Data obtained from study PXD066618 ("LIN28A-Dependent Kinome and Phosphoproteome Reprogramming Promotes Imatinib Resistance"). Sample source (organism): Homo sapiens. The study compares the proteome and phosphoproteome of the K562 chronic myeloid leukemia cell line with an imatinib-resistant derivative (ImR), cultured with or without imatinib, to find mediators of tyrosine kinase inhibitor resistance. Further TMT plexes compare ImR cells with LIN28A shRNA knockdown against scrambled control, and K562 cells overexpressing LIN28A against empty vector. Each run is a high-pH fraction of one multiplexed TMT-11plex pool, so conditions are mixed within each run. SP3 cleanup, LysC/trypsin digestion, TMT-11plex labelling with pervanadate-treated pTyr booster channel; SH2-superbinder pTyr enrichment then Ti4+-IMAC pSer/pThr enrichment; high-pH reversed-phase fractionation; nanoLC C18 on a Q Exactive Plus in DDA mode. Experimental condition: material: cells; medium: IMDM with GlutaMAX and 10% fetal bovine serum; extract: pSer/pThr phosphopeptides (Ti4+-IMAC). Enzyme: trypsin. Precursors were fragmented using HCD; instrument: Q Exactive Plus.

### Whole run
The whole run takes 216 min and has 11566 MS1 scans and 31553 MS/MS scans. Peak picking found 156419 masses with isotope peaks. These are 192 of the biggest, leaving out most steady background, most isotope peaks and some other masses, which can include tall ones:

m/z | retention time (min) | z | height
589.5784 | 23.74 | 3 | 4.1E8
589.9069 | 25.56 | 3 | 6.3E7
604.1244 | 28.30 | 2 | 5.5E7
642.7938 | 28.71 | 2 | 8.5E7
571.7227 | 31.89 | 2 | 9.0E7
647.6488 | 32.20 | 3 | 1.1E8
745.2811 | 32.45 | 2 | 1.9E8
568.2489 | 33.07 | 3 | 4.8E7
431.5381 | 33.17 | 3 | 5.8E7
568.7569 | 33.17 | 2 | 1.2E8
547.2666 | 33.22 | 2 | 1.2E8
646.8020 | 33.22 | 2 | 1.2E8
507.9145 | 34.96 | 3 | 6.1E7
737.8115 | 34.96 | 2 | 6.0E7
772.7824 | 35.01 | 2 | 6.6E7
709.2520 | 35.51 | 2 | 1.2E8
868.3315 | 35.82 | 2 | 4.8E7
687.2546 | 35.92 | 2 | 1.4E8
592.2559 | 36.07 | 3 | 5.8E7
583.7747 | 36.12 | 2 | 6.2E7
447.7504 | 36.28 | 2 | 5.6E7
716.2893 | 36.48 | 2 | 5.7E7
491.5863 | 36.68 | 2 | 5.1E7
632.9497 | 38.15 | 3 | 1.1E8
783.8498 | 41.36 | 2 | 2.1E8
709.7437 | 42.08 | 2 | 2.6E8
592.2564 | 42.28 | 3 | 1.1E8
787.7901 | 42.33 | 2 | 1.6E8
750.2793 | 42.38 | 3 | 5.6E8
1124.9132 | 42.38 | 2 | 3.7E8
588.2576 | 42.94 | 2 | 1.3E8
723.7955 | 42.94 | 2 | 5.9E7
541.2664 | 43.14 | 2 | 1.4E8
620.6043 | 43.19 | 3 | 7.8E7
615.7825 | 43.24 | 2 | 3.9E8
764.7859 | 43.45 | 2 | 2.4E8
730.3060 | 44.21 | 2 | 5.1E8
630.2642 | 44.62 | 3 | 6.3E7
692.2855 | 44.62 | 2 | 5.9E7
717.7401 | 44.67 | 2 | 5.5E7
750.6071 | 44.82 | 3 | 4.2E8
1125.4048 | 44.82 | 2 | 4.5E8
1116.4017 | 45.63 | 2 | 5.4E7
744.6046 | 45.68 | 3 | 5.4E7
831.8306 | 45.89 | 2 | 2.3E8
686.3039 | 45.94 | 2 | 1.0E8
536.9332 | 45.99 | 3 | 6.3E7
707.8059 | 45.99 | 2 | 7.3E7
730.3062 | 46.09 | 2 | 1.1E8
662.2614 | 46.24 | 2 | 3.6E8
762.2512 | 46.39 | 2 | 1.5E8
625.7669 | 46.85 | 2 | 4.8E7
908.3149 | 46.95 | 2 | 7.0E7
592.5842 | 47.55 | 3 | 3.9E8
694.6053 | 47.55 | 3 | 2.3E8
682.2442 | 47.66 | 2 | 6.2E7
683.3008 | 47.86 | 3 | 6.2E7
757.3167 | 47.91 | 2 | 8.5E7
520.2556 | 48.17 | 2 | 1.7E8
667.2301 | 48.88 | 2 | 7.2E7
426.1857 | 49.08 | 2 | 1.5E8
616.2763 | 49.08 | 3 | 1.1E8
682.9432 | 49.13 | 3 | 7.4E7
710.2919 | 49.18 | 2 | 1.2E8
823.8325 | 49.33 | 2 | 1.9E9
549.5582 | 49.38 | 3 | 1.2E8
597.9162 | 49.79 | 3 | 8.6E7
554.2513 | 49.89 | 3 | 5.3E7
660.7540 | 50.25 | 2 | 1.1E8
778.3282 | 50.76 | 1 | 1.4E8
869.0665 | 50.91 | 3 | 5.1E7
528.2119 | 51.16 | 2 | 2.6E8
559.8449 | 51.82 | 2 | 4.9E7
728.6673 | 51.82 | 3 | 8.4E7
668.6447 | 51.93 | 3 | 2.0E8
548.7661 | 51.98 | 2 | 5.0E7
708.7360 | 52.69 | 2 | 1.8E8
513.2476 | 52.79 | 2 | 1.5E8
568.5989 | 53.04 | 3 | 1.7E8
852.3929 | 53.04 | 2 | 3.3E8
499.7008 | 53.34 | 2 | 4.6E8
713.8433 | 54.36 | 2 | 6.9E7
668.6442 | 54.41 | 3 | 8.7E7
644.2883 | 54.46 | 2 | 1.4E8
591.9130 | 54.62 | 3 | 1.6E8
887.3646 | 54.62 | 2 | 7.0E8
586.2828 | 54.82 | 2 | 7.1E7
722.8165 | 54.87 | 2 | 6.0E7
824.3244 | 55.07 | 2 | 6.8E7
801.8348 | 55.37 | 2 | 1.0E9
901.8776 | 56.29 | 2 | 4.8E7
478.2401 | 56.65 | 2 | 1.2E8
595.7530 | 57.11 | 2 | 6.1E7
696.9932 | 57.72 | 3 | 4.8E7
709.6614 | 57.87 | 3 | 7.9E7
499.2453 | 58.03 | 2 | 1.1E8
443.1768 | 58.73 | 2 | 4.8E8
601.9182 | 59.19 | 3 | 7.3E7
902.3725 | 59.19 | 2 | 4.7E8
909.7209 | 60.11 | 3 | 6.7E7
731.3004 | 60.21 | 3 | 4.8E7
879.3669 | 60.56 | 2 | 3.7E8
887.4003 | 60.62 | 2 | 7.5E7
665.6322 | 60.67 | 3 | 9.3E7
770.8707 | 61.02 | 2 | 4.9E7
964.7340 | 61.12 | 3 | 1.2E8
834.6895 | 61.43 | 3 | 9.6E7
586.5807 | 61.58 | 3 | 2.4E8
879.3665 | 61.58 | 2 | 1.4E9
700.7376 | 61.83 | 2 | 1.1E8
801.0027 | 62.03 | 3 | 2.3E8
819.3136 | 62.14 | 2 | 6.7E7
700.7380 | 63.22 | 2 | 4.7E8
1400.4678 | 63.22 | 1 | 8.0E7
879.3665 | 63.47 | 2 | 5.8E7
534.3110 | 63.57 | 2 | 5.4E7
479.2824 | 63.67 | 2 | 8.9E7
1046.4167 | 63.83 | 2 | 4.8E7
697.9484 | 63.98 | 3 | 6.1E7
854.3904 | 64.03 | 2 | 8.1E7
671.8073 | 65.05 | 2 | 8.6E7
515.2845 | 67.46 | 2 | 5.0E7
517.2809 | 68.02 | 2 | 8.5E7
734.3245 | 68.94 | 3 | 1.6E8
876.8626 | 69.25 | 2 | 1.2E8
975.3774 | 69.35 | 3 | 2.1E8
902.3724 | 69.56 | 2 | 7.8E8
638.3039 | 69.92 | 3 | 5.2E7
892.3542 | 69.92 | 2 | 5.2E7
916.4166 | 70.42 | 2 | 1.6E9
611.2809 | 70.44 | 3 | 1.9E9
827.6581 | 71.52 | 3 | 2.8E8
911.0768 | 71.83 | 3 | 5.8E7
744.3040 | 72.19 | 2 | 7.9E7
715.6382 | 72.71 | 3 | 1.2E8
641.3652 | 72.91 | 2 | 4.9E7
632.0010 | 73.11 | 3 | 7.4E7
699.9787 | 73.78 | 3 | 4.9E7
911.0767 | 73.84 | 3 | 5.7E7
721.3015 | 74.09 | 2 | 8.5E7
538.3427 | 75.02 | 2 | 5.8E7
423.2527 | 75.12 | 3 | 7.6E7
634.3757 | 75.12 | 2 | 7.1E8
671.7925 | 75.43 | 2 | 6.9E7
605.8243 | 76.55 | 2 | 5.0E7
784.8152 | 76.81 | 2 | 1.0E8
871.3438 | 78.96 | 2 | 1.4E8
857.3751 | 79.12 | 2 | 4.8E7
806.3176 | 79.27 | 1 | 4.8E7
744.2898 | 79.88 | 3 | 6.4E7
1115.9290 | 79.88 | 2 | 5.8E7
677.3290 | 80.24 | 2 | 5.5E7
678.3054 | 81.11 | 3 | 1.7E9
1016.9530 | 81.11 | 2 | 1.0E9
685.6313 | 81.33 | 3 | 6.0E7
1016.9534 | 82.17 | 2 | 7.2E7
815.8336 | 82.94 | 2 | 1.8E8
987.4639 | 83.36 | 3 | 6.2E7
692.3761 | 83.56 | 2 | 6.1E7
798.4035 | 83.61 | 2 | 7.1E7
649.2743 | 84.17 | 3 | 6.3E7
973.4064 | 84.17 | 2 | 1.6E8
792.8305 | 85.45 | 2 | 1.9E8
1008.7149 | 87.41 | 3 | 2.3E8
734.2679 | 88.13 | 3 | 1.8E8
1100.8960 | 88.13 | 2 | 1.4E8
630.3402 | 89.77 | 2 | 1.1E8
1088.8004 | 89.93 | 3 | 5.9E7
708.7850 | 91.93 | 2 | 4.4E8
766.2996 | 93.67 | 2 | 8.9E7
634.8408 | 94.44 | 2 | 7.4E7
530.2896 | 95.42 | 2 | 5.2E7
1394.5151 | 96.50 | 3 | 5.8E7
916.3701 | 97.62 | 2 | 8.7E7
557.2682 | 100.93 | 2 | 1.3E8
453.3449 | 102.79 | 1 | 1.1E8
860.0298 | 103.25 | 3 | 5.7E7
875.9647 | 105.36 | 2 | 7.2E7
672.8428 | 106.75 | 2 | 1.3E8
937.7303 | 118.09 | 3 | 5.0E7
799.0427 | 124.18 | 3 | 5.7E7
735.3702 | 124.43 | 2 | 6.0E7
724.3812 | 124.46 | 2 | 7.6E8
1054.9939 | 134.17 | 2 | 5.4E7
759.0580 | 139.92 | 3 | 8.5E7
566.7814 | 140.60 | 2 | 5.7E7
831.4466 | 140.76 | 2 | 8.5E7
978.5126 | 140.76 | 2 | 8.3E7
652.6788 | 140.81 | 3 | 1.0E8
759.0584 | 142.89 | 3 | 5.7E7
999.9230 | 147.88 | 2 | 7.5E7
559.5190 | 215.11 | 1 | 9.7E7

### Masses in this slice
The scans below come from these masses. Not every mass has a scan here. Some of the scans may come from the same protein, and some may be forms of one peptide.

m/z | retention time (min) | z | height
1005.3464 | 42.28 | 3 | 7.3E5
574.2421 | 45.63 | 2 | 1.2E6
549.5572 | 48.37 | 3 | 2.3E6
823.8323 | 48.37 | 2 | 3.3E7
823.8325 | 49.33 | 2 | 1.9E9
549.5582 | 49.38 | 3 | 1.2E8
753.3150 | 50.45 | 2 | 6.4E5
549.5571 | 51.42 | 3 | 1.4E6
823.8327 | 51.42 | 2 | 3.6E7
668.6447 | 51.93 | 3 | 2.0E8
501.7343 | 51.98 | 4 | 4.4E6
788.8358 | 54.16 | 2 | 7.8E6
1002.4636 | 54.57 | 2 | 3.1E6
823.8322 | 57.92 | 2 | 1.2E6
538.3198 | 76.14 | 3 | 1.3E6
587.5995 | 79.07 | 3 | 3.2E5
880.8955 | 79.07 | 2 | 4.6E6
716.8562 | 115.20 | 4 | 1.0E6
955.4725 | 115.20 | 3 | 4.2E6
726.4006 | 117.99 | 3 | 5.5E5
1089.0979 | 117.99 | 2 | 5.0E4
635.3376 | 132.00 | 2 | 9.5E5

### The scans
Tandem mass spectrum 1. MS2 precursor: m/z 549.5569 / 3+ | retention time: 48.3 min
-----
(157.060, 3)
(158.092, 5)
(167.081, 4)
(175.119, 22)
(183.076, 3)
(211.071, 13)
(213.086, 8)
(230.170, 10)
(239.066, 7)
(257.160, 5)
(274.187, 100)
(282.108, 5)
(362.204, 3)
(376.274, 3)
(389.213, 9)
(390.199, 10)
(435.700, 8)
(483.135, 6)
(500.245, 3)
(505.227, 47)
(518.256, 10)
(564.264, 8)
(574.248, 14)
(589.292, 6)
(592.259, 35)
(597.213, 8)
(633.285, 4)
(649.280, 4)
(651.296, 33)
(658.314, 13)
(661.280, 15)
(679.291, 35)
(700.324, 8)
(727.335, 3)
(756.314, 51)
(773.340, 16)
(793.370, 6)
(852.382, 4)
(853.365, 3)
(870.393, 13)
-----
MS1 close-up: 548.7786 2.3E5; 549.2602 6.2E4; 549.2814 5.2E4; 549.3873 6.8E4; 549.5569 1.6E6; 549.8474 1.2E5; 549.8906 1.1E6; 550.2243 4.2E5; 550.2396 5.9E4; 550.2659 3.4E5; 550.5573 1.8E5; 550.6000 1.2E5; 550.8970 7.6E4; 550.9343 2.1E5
Fragment matches:
175.12 → y1 +R
274.19 → y2 +V
389.21 → y3 +D
518.26 → y4 +E
589.29 → y5 +A
390.20 → b1 +[TMT6plex]-C[Carbamidomethyl]
505.23 → b2 +D
592.26 → b3 +S
679.29 → b4 +S
158.09 → y1-NH3
257.16 → y2-NH3
500.25 → y4-H2O
658.31 → y6-H3PO4
773.34 → y7-H3PO4
870.39 → y8-H3PO4
435.70 → y8-H3PO4++
574.25 → b3-H2O
661.28 → b4-H2O
362.20 → a1
564.26 → a3
651.30 → a4
213.09 → int. PD
230.17 → intact tag
Call: [TMT6plex]-C[Carbamidomethyl]DSSPDS[Phospho]AEDVR, probability 0.99
From: Alpha-2-HS-glycoprotein (AHSG, P12763, Bos taurus), a common contaminant

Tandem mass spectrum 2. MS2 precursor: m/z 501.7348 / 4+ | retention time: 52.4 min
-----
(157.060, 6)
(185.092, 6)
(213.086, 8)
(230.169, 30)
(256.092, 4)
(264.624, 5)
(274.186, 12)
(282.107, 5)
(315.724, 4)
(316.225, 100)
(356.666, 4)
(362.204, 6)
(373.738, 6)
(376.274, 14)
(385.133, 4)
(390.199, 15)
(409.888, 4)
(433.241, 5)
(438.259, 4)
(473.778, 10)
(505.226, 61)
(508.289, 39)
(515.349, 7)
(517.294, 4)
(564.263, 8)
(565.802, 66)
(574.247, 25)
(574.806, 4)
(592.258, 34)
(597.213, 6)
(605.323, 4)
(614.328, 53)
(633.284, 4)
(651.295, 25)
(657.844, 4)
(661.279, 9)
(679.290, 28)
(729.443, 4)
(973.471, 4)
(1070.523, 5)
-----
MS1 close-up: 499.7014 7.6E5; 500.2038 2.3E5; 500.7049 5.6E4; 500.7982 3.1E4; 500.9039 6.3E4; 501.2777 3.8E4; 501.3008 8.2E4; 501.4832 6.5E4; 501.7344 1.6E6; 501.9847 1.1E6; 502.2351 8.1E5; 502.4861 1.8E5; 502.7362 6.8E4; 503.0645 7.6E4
Compared with scan 1, this peptide measures about 357.26 Da heavier. Recurring here: scan 1's b1, b2, b3 and b4.
Fragment matches:
376.27 → y1 +K[TMT6plex]
316.23 → y3++ +VR
373.74 → y4++ +D
438.26 → y5++ +E
473.78 → y6++ +A
390.20 → b1 +[TMT6plex]-C[Carbamidomethyl]
505.23 → b2 +D
592.26 → b3 +S
679.29 → b4 +S
515.35 → y2-NH3
729.44 → y4-NH3
508.29 → y7-H3PO4++
565.80 → y8-H3PO4++
614.33 → y9-H3PO4++
657.84 → y10-H3PO4++
574.25 → b3-H2O
661.28 → b4-H2O
362.20 → a1
564.26 → a3
651.30 → a4
185.09 → int. SP
213.09 → int. PD
230.17 → intact tag
Call: [TMT6plex]-C[Carbamidomethyl]DSSPDS[Phospho]AEDVRK[TMT6plex], probability 0.95
From: Alpha-2-HS-glycoprotein (AHSG, P12763, Bos taurus), a common contaminant

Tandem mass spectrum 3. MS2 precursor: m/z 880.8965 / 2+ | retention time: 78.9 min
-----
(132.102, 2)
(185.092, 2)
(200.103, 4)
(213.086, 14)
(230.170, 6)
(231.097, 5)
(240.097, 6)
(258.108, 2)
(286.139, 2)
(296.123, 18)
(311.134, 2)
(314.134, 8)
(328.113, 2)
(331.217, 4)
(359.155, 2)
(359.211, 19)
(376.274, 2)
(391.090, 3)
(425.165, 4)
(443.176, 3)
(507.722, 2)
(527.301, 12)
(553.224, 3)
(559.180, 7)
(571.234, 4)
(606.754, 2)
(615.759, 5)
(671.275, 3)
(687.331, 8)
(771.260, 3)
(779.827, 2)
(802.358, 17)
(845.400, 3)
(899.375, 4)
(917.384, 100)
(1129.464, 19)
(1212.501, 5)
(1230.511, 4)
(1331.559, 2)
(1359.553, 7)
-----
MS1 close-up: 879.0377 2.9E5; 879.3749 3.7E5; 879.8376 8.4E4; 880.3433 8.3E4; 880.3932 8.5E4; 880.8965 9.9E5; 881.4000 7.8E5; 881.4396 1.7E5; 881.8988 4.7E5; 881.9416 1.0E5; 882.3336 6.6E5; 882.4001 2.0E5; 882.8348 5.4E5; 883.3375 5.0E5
Fragment matches:
132.10 → y1 +L
359.21 → b1 +[TMT6plex]-E
527.30 → b3 +PA
687.33 → b4 +C[Carbamidomethyl]
802.36 → b5 +D
917.38 → b6 +D
1129.46 → b8 +PD
1230.51 → b9 +T
1359.55 → b10 +E
899.38 → b6-H2O
1212.50 → b9-H2O
331.22 → a1
1331.56 → a10
185.09 → int. DP-CO
200.10 → int. QA
213.09 → int. DP
231.10 → int. TE
240.10 → int. EQ-H2O
258.11 → int. EQ
296.12 → int. PDT-H2O
314.13 → int. PDT
328.11 → int. DDP
359.16 → int. TEQ
391.09 → int. C[Carbamidomethyl]DD
443.18 → int. PDTE
559.18 → int. PAC[Carbamidomethyl]DD
571.23 → int. PDTEQ
230.17 → intact tag
Call: [TMT6plex]-EPAC[Carbamidomethyl]DDPDTEQAAL, probability 0.99
From: Alpha-2-HS-glycoprotein (AHSG, P12763, Bos taurus), a common contaminant

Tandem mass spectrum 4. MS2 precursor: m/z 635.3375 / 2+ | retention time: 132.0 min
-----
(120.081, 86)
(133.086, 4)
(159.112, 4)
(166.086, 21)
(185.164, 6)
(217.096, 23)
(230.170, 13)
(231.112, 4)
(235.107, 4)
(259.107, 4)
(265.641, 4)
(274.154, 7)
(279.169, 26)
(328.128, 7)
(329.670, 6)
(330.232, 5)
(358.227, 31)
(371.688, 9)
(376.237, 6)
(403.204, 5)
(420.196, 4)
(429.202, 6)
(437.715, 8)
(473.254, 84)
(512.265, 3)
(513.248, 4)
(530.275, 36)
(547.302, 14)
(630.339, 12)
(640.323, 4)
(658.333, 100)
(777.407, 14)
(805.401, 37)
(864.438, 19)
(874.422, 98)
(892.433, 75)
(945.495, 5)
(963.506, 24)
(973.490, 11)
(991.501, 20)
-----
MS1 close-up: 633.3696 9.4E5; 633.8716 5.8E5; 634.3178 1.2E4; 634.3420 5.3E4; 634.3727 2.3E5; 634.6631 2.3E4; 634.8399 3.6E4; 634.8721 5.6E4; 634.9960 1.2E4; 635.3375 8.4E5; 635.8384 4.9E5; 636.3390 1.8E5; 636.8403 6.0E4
Fragment matches:
166.09 → y1 +F
279.17 → y2 +L
358.23 → b1 +[TMT6plex]-Q
473.25 → b2 +D
530.28 → b3 +G
658.33 → b4 +Q
805.40 → b5 +F
892.43 → b6 +S
991.50 → b7 +V
512.27 → b3-H2O
513.25 → b3-NH3
640.32 → b4-H2O
874.42 → b6-H2O
973.49 → b7-H2O
330.23 → a1
630.34 → a4
777.41 → a5
864.44 → a6
963.51 → a7
217.10 → int. FS-H2O
235.11 → int. FS
120.08 → imm(F)
230.17 → intact tag
Call: [TMT6plex]-QDGQFSVLF, probability 0.99
From: Alpha-2-HS-glycoprotein (AHSG, P12763, Bos taurus), a common contaminant

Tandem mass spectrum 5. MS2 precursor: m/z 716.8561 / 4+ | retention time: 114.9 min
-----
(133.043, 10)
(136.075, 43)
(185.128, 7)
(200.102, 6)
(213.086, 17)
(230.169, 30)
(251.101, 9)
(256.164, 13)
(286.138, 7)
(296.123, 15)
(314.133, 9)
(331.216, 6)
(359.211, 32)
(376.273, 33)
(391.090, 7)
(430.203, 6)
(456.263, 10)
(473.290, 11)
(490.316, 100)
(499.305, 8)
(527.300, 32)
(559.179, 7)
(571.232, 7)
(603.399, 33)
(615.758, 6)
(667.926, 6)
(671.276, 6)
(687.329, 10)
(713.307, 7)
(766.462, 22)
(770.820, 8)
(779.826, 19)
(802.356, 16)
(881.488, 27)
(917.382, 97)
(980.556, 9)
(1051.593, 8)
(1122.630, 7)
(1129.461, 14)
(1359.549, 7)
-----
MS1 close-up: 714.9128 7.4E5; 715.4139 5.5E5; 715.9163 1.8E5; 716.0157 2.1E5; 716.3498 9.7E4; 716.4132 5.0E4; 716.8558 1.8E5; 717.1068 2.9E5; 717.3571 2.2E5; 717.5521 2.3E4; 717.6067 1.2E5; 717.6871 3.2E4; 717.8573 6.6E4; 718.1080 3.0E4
Compared with scan 3, the neutral mass is about 1103.62 Da heavier. Recurring here: scan 3's b1, b3, b4, b5, b6, b8 and b10.
Fragment matches:
376.27 → y1 +K[TMT6plex]
490.32 → y2 +N
603.40 → y3 +I
766.46 → y4 +Y
881.49 → y5 +D
980.56 → y6 +V
1051.59 → y7 +A
1122.63 → y8 +A
359.21 → b1 +[TMT6plex]-E
456.26 → b2 +P
527.30 → b3 +A
687.33 → b4 +C[Carbamidomethyl]
802.36 → b5 +D
917.38 → b6 +D
1129.46 → b8 +PD
1359.55 → b10 +TE
473.29 → y2-NH3
331.22 → a1
499.31 → a3
185.13 → int. AL
200.10 → int. QA
213.09 → int. DP
256.16 → int. AAL
286.14 → int. AVD
296.12 → int. PDT-H2O
314.13 → int. PDT
391.09 → int. C[Carbamidomethyl]DD
559.18 → int. PAC[Carbamidomethyl]DD
571.23 → int. PDTEQ
133.04 → imm(C(cam))
136.08 → imm(Y)
230.17 → intact tag
Call: [TMT6plex]-EPAC[Carbamidomethyl]DDPDTEQAALAAVDYINK[TMT6plex], probability 0.99
From: Alpha-2-HS-glycoprotein (AHSG, P12763, Bos taurus), a common contaminant

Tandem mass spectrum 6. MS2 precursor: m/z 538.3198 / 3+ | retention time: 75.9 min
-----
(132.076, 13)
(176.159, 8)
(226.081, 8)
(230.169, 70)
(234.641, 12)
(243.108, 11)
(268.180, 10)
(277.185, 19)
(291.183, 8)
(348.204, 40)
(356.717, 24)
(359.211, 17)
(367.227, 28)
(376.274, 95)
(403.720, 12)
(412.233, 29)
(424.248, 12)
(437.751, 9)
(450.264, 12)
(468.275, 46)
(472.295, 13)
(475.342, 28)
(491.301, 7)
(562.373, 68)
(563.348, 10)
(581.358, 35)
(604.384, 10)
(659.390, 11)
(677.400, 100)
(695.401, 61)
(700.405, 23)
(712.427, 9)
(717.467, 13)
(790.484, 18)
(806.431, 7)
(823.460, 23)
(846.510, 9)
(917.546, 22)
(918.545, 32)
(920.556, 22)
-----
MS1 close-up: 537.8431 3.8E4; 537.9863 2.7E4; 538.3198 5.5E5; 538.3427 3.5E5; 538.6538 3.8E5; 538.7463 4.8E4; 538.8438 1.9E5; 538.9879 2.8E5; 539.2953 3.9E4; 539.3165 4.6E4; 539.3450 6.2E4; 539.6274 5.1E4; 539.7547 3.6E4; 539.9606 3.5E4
Fragment matches:
376.27 → y1 +K[TMT6plex]
475.34 → y2 +V
562.37 → y3 +S
677.40 → y4 +D
790.48 → y5 +I
918.55 → y6 +Q
367.23 → b1 +[TMT6plex]-H
468.28 → b2 +T
234.64 → b2++
581.36 → b3 +L
291.18 → b3++
695.40 → b4 +N
348.20 → b4++
823.46 → b5 +Q
412.23 → b5++
659.39 → y4-H2O
450.26 → b2-H2O
563.35 → b3-H2O
806.43 → b5-NH3
403.72 → b5-NH3++
243.11 → int. NQ
230.17 → intact tag
Call: [TMT6plex]-HTLNQIDSVK[TMT6plex], probability 0.99
From: Alpha-2-HS-glycoprotein (AHSG, P12763, Bos taurus), a common contaminant

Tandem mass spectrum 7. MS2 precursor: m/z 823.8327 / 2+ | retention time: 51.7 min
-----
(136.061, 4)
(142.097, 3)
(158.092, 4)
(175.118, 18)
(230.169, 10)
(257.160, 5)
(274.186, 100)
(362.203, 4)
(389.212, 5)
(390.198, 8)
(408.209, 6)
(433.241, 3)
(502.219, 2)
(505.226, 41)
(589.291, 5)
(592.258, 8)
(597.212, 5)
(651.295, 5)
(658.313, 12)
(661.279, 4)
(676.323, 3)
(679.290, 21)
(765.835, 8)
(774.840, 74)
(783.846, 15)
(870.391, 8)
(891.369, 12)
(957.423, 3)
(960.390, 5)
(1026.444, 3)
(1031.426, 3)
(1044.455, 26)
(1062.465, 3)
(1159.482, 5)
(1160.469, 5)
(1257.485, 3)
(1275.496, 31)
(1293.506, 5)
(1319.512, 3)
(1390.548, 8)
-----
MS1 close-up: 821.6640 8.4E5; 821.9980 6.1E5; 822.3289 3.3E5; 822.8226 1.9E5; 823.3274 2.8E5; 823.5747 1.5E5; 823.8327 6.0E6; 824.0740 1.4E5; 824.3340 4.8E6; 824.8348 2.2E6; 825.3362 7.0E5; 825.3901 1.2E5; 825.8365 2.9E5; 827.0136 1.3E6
The same neutral mass as scan 1, in a different charge state, but 3 min later. Shared peaks include that scan's b1, b2, b3, b4, y1, y2, y3 and y5.
Fragment matches:
175.12 → y1 +R
274.19 → y2 +V
389.21 → y3 +D
589.29 → y5 +AE
390.20 → b1 +[TMT6plex]-C[Carbamidomethyl]
505.23 → b2 +D
592.26 → b3 +S
679.29 → b4 +S
891.37 → b6 +PD
158.09 → y1-NH3
257.16 → y2-NH3
658.31 → y6-H3PO4
870.39 → y8-H3PO4
957.42 → y9-H3PO4
1044.46 → y10-H3PO4
1159.48 → y11-H3PO4
661.28 → b4-H2O
960.39 → b7-H3PO4
1031.43 → b8-H3PO4
1160.47 → b9-H3PO4
1275.50 → b10-H3PO4
362.20 → a1
651.30 → a4
774.84 → precursor-H3PO4++
230.17 → intact tag
Call: [TMT6plex]-C[Carbamidomethyl]DSSPDS[Phospho]AEDVR, probability 0.99
From: Alpha-2-HS-glycoprotein (AHSG, P12763, Bos taurus), a common contaminant

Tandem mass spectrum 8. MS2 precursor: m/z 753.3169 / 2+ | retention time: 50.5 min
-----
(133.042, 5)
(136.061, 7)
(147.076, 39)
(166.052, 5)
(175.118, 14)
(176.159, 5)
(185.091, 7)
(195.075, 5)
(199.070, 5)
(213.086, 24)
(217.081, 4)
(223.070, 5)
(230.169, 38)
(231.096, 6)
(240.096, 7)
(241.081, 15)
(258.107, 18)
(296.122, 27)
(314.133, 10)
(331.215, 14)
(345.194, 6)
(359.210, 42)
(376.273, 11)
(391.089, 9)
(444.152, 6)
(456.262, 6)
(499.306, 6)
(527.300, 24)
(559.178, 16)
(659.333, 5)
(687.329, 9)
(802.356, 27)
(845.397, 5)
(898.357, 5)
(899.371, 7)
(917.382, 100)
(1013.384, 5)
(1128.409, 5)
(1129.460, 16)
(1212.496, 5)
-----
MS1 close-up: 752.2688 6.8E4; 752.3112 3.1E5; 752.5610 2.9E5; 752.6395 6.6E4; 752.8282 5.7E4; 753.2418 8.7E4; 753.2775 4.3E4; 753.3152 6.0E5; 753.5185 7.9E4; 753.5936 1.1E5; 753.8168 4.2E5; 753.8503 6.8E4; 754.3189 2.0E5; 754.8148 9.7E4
Against scan 3, this peptide measures about 255.16 Da lighter. Recurring here: scan 3's b1, b3, b4, b5, b6 and b8.
Fragment matches:
147.08 → y1 +Q
359.21 → b1 +[TMT6plex]-E
456.26 → b2 +P
527.30 → b3 +A
687.33 → b4 +C[Carbamidomethyl]
802.36 → b5 +D
917.38 → b6 +D
1129.46 → b8 +PD
258.11 → y2-H2O
899.37 → b6-H2O
1212.50 → b9-H2O
331.22 → a1
499.31 → a3
659.33 → a4
185.09 → int. DP-CO
199.07 → int. DT-H2O
213.09 → int. DP
217.08 → int. DT
231.10 → int. TE
296.12 → int. PDT-H2O
314.13 → int. PDT
391.09 → int. C[Carbamidomethyl]DD
444.15 → int. PAC[Carbamidomethyl]D
559.18 → int. PAC[Carbamidomethyl]DD
133.04 → imm(C(cam))
230.17 → intact tag
Call: [TMT6plex]-EPAC[Carbamidomethyl]DDPDTEQ, probability 0.99
From: Alpha-2-HS-glycoprotein (AHSG, P12763, Bos taurus), a common contaminant

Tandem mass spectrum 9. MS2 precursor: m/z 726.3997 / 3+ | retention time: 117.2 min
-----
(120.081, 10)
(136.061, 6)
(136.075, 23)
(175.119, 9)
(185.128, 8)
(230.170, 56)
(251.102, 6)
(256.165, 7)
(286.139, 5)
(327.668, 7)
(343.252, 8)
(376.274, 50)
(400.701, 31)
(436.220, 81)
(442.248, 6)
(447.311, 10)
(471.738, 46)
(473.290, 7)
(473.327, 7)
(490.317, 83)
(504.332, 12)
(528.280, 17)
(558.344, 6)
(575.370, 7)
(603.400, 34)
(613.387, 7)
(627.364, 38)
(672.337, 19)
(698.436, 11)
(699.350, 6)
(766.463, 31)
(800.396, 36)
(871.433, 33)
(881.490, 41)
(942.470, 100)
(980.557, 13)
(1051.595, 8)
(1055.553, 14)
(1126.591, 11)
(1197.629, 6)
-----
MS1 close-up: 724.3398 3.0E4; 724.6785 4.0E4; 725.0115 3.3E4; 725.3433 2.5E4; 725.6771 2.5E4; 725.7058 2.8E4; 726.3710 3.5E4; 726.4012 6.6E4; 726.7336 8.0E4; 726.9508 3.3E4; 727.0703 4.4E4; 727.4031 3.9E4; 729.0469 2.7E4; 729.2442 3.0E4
Relative to scan 5, the neutral mass is about 687.22 Da lighter. The peaks in common include scan 5's y1, y2, y3, y4, y5, y6 and y7. Shifted by that mass: that scan's b8 to 442.25 (b2 here), b10 to 672.34 (b4 here).
Fragment matches:
376.27 → y1 +K[TMT6plex]
490.32 → y2 +N
603.40 → y3 +I
766.46 → y4 +Y
881.49 → y5 +D
980.56 → y6 +V
1051.60 → y7 +A
442.25 → b2 +[TMT6plex]-PD
672.34 → b4 +TE
800.40 → b5 +Q
871.43 → b6 +A
942.47 → b7 +A
1055.55 → b8 +L
1126.59 → b9 +A
1197.63 → b10 +A
473.29 → y2-NH3
185.13 → int. AL
256.17 → int. AAL
286.14 → int. AVD
136.08 → imm(Y)
230.17 → intact tag
Call: [TMT6plex]-PDTEQAALAAVDYINK[TMT6plex], probability 0.99
From: Alpha-2-HS-glycoprotein (AHSG, P12763, Bos taurus), a common contaminant

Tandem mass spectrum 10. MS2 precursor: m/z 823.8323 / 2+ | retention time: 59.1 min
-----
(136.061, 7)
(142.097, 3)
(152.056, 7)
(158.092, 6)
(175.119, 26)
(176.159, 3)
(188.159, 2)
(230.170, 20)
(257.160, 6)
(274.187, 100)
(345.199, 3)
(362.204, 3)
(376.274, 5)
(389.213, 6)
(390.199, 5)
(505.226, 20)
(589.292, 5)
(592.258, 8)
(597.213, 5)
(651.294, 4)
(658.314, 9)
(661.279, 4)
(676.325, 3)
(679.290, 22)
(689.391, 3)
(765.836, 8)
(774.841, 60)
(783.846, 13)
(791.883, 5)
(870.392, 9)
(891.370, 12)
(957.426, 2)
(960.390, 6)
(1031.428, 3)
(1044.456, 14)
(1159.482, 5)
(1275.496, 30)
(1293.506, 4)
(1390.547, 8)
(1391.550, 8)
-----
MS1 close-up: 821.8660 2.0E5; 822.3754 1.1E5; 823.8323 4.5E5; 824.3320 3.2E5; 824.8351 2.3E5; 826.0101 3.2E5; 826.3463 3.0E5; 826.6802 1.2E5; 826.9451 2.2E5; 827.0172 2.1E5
The same precursor as scan 7, but 7 min later. The peaks in common include scan 7's b2, b3, b4, b6, y1, y2, y3 and y5.
Fragment matches:
175.12 → y1 +R
274.19 → y2 +V
389.21 → y3 +D
589.29 → y5 +AE
390.20 → b1 +[TMT6plex]-C[Carbamidomethyl]
505.23 → b2 +D
592.26 → b3 +S
679.29 → b4 +S
891.37 → b6 +PD
158.09 → y1-NH3
257.16 → y2-NH3
658.31 → y6-H3PO4
870.39 → y8-H3PO4
957.43 → y9-H3PO4
1044.46 → y10-H3PO4
1159.48 → y11-H3PO4
661.28 → b4-H2O
960.39 → b7-H3PO4
1031.43 → b8-H3PO4
1275.50 → b10-H3PO4
362.20 → a1
651.29 → a4
774.84 → precursor-H3PO4++
230.17 → intact tag
Call: [TMT6plex]-C[Carbamidomethyl]DSSPDS[Phospho]AEDVR, probability 0.99
From: Alpha-2-HS-glycoprotein (AHSG, P12763, Bos taurus), a common contaminant

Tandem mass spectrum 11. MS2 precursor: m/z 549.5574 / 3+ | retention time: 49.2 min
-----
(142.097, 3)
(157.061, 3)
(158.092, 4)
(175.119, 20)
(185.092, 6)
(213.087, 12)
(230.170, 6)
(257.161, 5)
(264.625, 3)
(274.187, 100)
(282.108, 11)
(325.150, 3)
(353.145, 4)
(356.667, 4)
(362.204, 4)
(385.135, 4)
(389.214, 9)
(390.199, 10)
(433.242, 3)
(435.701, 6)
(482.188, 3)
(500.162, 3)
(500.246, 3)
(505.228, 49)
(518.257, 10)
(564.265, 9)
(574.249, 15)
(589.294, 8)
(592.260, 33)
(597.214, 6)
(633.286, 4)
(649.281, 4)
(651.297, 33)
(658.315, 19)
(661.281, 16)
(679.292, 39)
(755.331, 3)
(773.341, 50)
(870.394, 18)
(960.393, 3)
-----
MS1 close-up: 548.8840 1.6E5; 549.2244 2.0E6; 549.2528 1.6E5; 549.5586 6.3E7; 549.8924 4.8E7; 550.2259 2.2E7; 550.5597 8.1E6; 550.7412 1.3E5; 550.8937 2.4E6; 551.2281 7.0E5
Same neutral mass as scan 10, in a different charge state, but 10 min earlier. The peaks in common include scan 10's b1, b2, b3, b4, y1, y2, y3 and y5.
Fragment matches:
175.12 → y1 +R
274.19 → y2 +V
389.21 → y3 +D
518.26 → y4 +E
589.29 → y5 +A
390.20 → b1 +[TMT6plex]-C[Carbamidomethyl]
505.23 → b2 +D
592.26 → b3 +S
679.29 → b4 +S
158.09 → y1-NH3
257.16 → y2-NH3
500.25 → y4-H2O
658.32 → y6-H3PO4
773.34 → y7-H3PO4
870.39 → y8-H3PO4
435.70 → y8-H3PO4++
574.25 → b3-H2O
661.28 → b4-H2O
960.39 → b7-H3PO4
362.20 → a1
564.27 → a3
651.30 → a4
185.09 → int. SP
213.09 → int. PD
230.17 → intact tag
Call: [TMT6plex]-C[Carbamidomethyl]DSSPDS[Phospho]AEDVR, probability 0.99
From: Alpha-2-HS-glycoprotein (AHSG, P12763, Bos taurus), a common contaminant

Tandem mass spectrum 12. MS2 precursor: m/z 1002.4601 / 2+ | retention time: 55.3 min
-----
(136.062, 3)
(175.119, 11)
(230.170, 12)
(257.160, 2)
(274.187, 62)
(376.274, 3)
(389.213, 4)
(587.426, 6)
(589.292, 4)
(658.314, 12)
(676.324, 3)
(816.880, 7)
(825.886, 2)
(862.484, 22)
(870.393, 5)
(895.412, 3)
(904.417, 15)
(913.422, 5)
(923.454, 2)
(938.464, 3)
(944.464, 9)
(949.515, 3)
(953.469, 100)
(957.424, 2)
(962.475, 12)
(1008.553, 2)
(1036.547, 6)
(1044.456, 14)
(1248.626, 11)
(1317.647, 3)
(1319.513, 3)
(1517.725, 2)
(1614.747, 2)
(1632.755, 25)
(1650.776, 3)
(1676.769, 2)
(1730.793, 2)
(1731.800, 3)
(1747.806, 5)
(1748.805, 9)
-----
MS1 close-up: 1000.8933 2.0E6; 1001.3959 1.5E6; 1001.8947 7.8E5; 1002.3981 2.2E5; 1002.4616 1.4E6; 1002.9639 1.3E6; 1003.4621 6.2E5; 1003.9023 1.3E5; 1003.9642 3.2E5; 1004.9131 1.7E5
Against scan 7, the neutral mass is about 357.25 Da heavier. The peaks in common include that scan's y1, y2, y3 and y5. Moved by the same mass: that scan's b2 to 862.48 (b3 here), b3 to 949.52 (b4 here), b4 to 1036.55 (b5 here), b6 to 1248.63 (b7 here).
Fragment matches:
175.12 → y1 +R
274.19 → y2 +V
389.21 → y3 +D
589.29 → y5 +AE
587.43 → b1 +[TMT6plex]-K[TMT6plex]
862.48 → b3 +C[Carbamidomethyl]D
949.52 → b4 +S
1036.55 → b5 +S
1248.63 → b7 +PD
257.16 → y2-NH3
658.31 → y6-H3PO4
870.39 → y8-H3PO4
957.42 → y9-H3PO4
1044.46 → y10-H3PO4
1319.51 → y12-H3PO4
1317.65 → b8-H3PO4
1517.73 → b10-H3PO4
1632.76 → b11-H3PO4
816.88 → b11-H3PO4++
1008.55 → a5
953.47 → precursor-H3PO4++
230.17 → intact tag
Call: [TMT6plex]-K[TMT6plex]C[Carbamidomethyl]DSSPDS[Phospho]AEDVR, probability 0.99
From: Alpha-2-HS-glycoprotein (AHSG, P12763, Bos taurus), a common contaminant

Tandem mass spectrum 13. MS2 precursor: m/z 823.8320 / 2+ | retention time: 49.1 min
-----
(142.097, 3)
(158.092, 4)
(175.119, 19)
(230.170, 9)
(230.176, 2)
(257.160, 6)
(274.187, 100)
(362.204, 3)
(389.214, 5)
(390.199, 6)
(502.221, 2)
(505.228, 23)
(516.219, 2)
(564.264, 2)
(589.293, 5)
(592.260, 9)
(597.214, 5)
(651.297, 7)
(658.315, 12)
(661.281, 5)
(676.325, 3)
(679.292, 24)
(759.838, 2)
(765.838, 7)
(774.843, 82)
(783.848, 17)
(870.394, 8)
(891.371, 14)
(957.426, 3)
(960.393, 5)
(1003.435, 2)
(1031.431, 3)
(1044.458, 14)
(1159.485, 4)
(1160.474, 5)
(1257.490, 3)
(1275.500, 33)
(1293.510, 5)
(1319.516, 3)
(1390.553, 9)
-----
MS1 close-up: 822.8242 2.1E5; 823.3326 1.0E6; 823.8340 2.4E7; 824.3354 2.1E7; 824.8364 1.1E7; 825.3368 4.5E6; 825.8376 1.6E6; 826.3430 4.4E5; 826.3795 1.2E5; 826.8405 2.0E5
Same neutral mass as scan 1, at another charge. Recurring here: that scan's b1, b2, b3, b4, y1, y2, y3 and y5.
Fragment matches:
175.12 → y1 +R
274.19 → y2 +V
389.21 → y3 +D
589.29 → y5 +AE
390.20 → b1 +[TMT6plex]-C[Carbamidomethyl]
505.23 → b2 +D
592.26 → b3 +S
679.29 → b4 +S
891.37 → b6 +PD
158.09 → y1-NH3
257.16 → y2-NH3
658.32 → y6-H3PO4
870.39 → y8-H3PO4
957.43 → y9-H3PO4
1044.46 → y10-H3PO4
1159.49 → y11-H3PO4
661.28 → b4-H2O
960.39 → b7-H3PO4
1031.43 → b8-H3PO4
1160.47 → b9-H3PO4
1275.50 → b10-H3PO4
362.20 → a1
564.26 → a3
651.30 → a4
774.84 → precursor-H3PO4++
230.17 → intact tag
Call: [TMT6plex]-C[Carbamidomethyl]DSSPDS[Phospho]AEDVR, probability 0.99
From: Alpha-2-HS-glycoprotein (AHSG, P12763, Bos taurus), a common contaminant

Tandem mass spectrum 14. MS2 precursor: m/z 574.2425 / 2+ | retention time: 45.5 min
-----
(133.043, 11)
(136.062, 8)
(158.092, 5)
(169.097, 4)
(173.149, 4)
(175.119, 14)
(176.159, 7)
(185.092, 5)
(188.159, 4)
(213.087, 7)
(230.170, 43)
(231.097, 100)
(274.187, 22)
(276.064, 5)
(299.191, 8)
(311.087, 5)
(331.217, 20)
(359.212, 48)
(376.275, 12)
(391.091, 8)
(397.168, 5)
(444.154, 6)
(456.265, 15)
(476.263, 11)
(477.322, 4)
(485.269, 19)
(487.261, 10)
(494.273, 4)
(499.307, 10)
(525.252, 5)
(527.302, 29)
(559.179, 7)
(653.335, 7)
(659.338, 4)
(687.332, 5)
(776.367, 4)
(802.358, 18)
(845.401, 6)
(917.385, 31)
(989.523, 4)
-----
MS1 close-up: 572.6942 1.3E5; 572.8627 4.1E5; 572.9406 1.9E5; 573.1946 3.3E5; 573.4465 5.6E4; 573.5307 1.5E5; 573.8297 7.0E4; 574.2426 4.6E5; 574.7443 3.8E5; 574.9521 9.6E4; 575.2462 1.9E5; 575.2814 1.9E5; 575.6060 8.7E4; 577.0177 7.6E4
Relative to scan 8, this peptide measures about 358.15 Da lighter. Recurring here: scan 8's b1, b2, b3, b4, b5 and b6.
Fragment matches:
231.10 → y2 +PD
359.21 → b1 +[TMT6plex]-E
456.27 → b2 +P
527.30 → b3 +A
687.33 → b4 +C[Carbamidomethyl]
802.36 → b5 +D
917.39 → b6 +D
213.09 → y2-H2O
331.22 → a1
499.31 → a3
659.34 → a4
169.10 → int. PA
276.06 → int. C[Carbamidomethyl]D
391.09 → int. C[Carbamidomethyl]DD
444.15 → int. PAC[Carbamidomethyl]D
559.18 → int. PAC[Carbamidomethyl]DD
133.04 → imm(C(cam))
230.17 → intact tag
Call: [TMT6plex]-EPAC[Carbamidomethyl]DDPD, probability 0.99
From: Alpha-2-HS-glycoprotein (AHSG, P12763, Bos taurus), a common contaminant

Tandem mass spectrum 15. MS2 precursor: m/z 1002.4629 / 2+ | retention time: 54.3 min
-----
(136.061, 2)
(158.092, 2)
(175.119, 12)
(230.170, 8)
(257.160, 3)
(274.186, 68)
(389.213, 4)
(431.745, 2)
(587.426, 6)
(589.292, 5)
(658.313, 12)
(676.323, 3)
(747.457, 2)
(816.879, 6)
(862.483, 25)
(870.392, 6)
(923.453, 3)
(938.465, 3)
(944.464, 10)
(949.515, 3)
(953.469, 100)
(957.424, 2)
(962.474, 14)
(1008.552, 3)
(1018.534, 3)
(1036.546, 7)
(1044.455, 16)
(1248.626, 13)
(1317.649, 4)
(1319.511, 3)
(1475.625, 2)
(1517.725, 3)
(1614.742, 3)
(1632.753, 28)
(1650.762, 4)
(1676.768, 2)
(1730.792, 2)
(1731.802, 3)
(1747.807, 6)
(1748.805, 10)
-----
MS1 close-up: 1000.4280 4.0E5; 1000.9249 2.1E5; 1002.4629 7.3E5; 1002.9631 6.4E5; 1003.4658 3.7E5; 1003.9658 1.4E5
Same precursor as scan 12. The peaks in common include scan 12's b3, b4, b5, b7, y1, y2, y3 and y5.
Fragment matches:
175.12 → y1 +R
274.19 → y2 +V
389.21 → y3 +D
589.29 → y5 +AE
587.43 → b1 +[TMT6plex]-K[TMT6plex]
747.46 → b2 +C[Carbamidomethyl]
862.48 → b3 +D
949.52 → b4 +S
1036.55 → b5 +S
1248.63 → b7 +PD
158.09 → y1-NH3
257.16 → y2-NH3
658.31 → y6-H3PO4
870.39 → y8-H3PO4
957.42 → y9-H3PO4
1044.46 → y10-H3PO4
1319.51 → y12-H3PO4
1018.53 → b5-H2O
1317.65 → b8-H3PO4
1517.73 → b10-H3PO4
1632.75 → b11-H3PO4
816.88 → b11-H3PO4++
1008.55 → a5
953.47 → precursor-H3PO4++
230.17 → intact tag
Call: [TMT6plex]-K[TMT6plex]C[Carbamidomethyl]DSSPDS[Phospho]AEDVR, probability 0.99
From: Alpha-2-HS-glycoprotein (AHSG, P12763, Bos taurus), a common contaminant

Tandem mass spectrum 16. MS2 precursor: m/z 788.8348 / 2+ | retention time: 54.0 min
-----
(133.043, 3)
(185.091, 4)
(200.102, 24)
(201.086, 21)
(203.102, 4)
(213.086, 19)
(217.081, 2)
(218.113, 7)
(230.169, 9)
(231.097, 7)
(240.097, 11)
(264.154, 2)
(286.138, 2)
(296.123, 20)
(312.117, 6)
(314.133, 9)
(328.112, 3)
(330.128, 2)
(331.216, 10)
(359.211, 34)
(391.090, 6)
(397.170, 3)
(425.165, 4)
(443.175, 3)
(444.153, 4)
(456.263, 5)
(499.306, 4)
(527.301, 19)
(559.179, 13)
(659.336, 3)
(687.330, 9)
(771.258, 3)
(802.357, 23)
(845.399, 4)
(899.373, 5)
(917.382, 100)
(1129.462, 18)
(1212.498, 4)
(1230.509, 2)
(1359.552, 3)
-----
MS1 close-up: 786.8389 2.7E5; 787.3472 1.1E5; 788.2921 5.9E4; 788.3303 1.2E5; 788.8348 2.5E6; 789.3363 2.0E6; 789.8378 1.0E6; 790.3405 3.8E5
Compared with scan 8, the neutral mass is about 71.04 Da heavier. The peaks in common include scan 8's b1, b2, b3, b4, b5, b6 and b8. Shifted by that mass: scan 8's y1 to 218.11 (y2 here).
Fragment matches:
218.11 → y2 +QA
359.21 → b1 +[TMT6plex]-E
456.26 → b2 +P
527.30 → b3 +A
687.33 → b4 +C[Carbamidomethyl]
802.36 → b5 +D
917.38 → b6 +D
1129.46 → b8 +PD
1230.51 → b9 +T
1359.55 → b10 +E
200.10 → y2-H2O
201.09 → y2-NH3
330.13 → y3-NH3
899.37 → b6-H2O
1212.50 → b9-H2O
331.22 → a1
499.31 → a3
659.34 → a4
185.09 → int. DP-CO
203.10 → int. TE-CO
213.09 → int. DP
217.08 → int. DT
231.10 → int. TE
296.12 → int. PDT-H2O
314.13 → int. PDT
328.11 → int. DDP
391.09 → int. C[Carbamidomethyl]DD
443.18 → int. PDTE
444.15 → int. PAC[Carbamidomethyl]D
559.18 → int. PAC[Carbamidomethyl]DD
133.04 → imm(C(cam))
230.17 → intact tag
Call: [TMT6plex]-EPAC[Carbamidomethyl]DDPDTEQA, probability 0.99
From: Alpha-2-HS-glycoprotein (AHSG, P12763, Bos taurus), a common contaminant

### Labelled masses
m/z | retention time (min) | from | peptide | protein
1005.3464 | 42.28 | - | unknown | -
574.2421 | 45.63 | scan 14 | [TMT6plex]-EPAC[Carbamidomethyl]DDPD | AHSG of Bos taurus, a contaminant
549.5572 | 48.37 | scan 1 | [TMT6plex]-C[Carbamidomethyl]DSSPDS[Phospho]AEDVR | AHSG of Bos taurus, a contaminant
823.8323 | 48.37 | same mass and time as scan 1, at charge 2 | [TMT6plex]-C[Carbamidomethyl]DSSPDS[Phospho]AEDVR | AHSG of Bos taurus, a contaminant
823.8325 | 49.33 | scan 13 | [TMT6plex]-C[Carbamidomethyl]DSSPDS[Phospho]AEDVR | AHSG of Bos taurus, a contaminant
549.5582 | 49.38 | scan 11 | [TMT6plex]-C[Carbamidomethyl]DSSPDS[Phospho]AEDVR | AHSG of Bos taurus, a contaminant
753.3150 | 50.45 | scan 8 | [TMT6plex]-EPAC[Carbamidomethyl]DDPDTEQ | AHSG of Bos taurus, a contaminant
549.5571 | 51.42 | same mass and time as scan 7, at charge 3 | [TMT6plex]-C[Carbamidomethyl]DSSPDS[Phospho]AEDVR | AHSG of Bos taurus, a contaminant
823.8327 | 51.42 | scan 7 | [TMT6plex]-C[Carbamidomethyl]DSSPDS[Phospho]AEDVR | AHSG of Bos taurus, a contaminant
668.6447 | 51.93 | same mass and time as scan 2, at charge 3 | [TMT6plex]-C[Carbamidomethyl]DSSPDS[Phospho]AEDVRK[TMT6plex] | AHSG of Bos taurus, a contaminant
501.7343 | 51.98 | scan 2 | [TMT6plex]-C[Carbamidomethyl]DSSPDS[Phospho]AEDVRK[TMT6plex] | AHSG of Bos taurus, a contaminant
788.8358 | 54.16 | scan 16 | [TMT6plex]-EPAC[Carbamidomethyl]DDPDTEQA | AHSG of Bos taurus, a contaminant
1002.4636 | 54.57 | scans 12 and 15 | [TMT6plex]-K[TMT6plex]C[Carbamidomethyl]DSSPDS[Phospho]AEDVR | AHSG of Bos taurus, a contaminant
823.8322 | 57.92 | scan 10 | [TMT6plex]-C[Carbamidomethyl]DSSPDS[Phospho]AEDVR | AHSG of Bos taurus, a contaminant
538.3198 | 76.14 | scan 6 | [TMT6plex]-HTLNQIDSVK[TMT6plex] | AHSG of Bos taurus, a contaminant
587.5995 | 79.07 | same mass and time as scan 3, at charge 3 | [TMT6plex]-EPAC[Carbamidomethyl]DDPDTEQAAL | AHSG of Bos taurus, a contaminant
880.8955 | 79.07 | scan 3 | [TMT6plex]-EPAC[Carbamidomethyl]DDPDTEQAAL | AHSG of Bos taurus, a contaminant
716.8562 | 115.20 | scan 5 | [TMT6plex]-EPAC[Carbamidomethyl]DDPDTEQAALAAVDYINK[TMT6plex] | AHSG of Bos taurus, a contaminant
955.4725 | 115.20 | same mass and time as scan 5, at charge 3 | [TMT6plex]-EPAC[Carbamidomethyl]DDPDTEQAALAAVDYINK[TMT6plex] | AHSG of Bos taurus, a contaminant
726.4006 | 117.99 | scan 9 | [TMT6plex]-PDTEQAALAAVDYINK[TMT6plex] | AHSG of Bos taurus, a contaminant
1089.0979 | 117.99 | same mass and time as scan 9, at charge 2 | [TMT6plex]-PDTEQAALAAVDYINK[TMT6plex] | AHSG of Bos taurus, a contaminant
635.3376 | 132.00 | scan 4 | [TMT6plex]-QDGQFSVLF | AHSG of Bos taurus, a contaminant

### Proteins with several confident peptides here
- Scans 1, 2, 3, 4, 5, 6, 7, 8, 9, 10, 11, 12, 13, 14, 15 and 16: 11 peptides of Alpha-2-HS-glycoprotein (AHSG, P12763, Bos taurus), a common contaminant. These scans cover residues 29-50, 58-67, 121-129 and 131-144 of its 359 residues.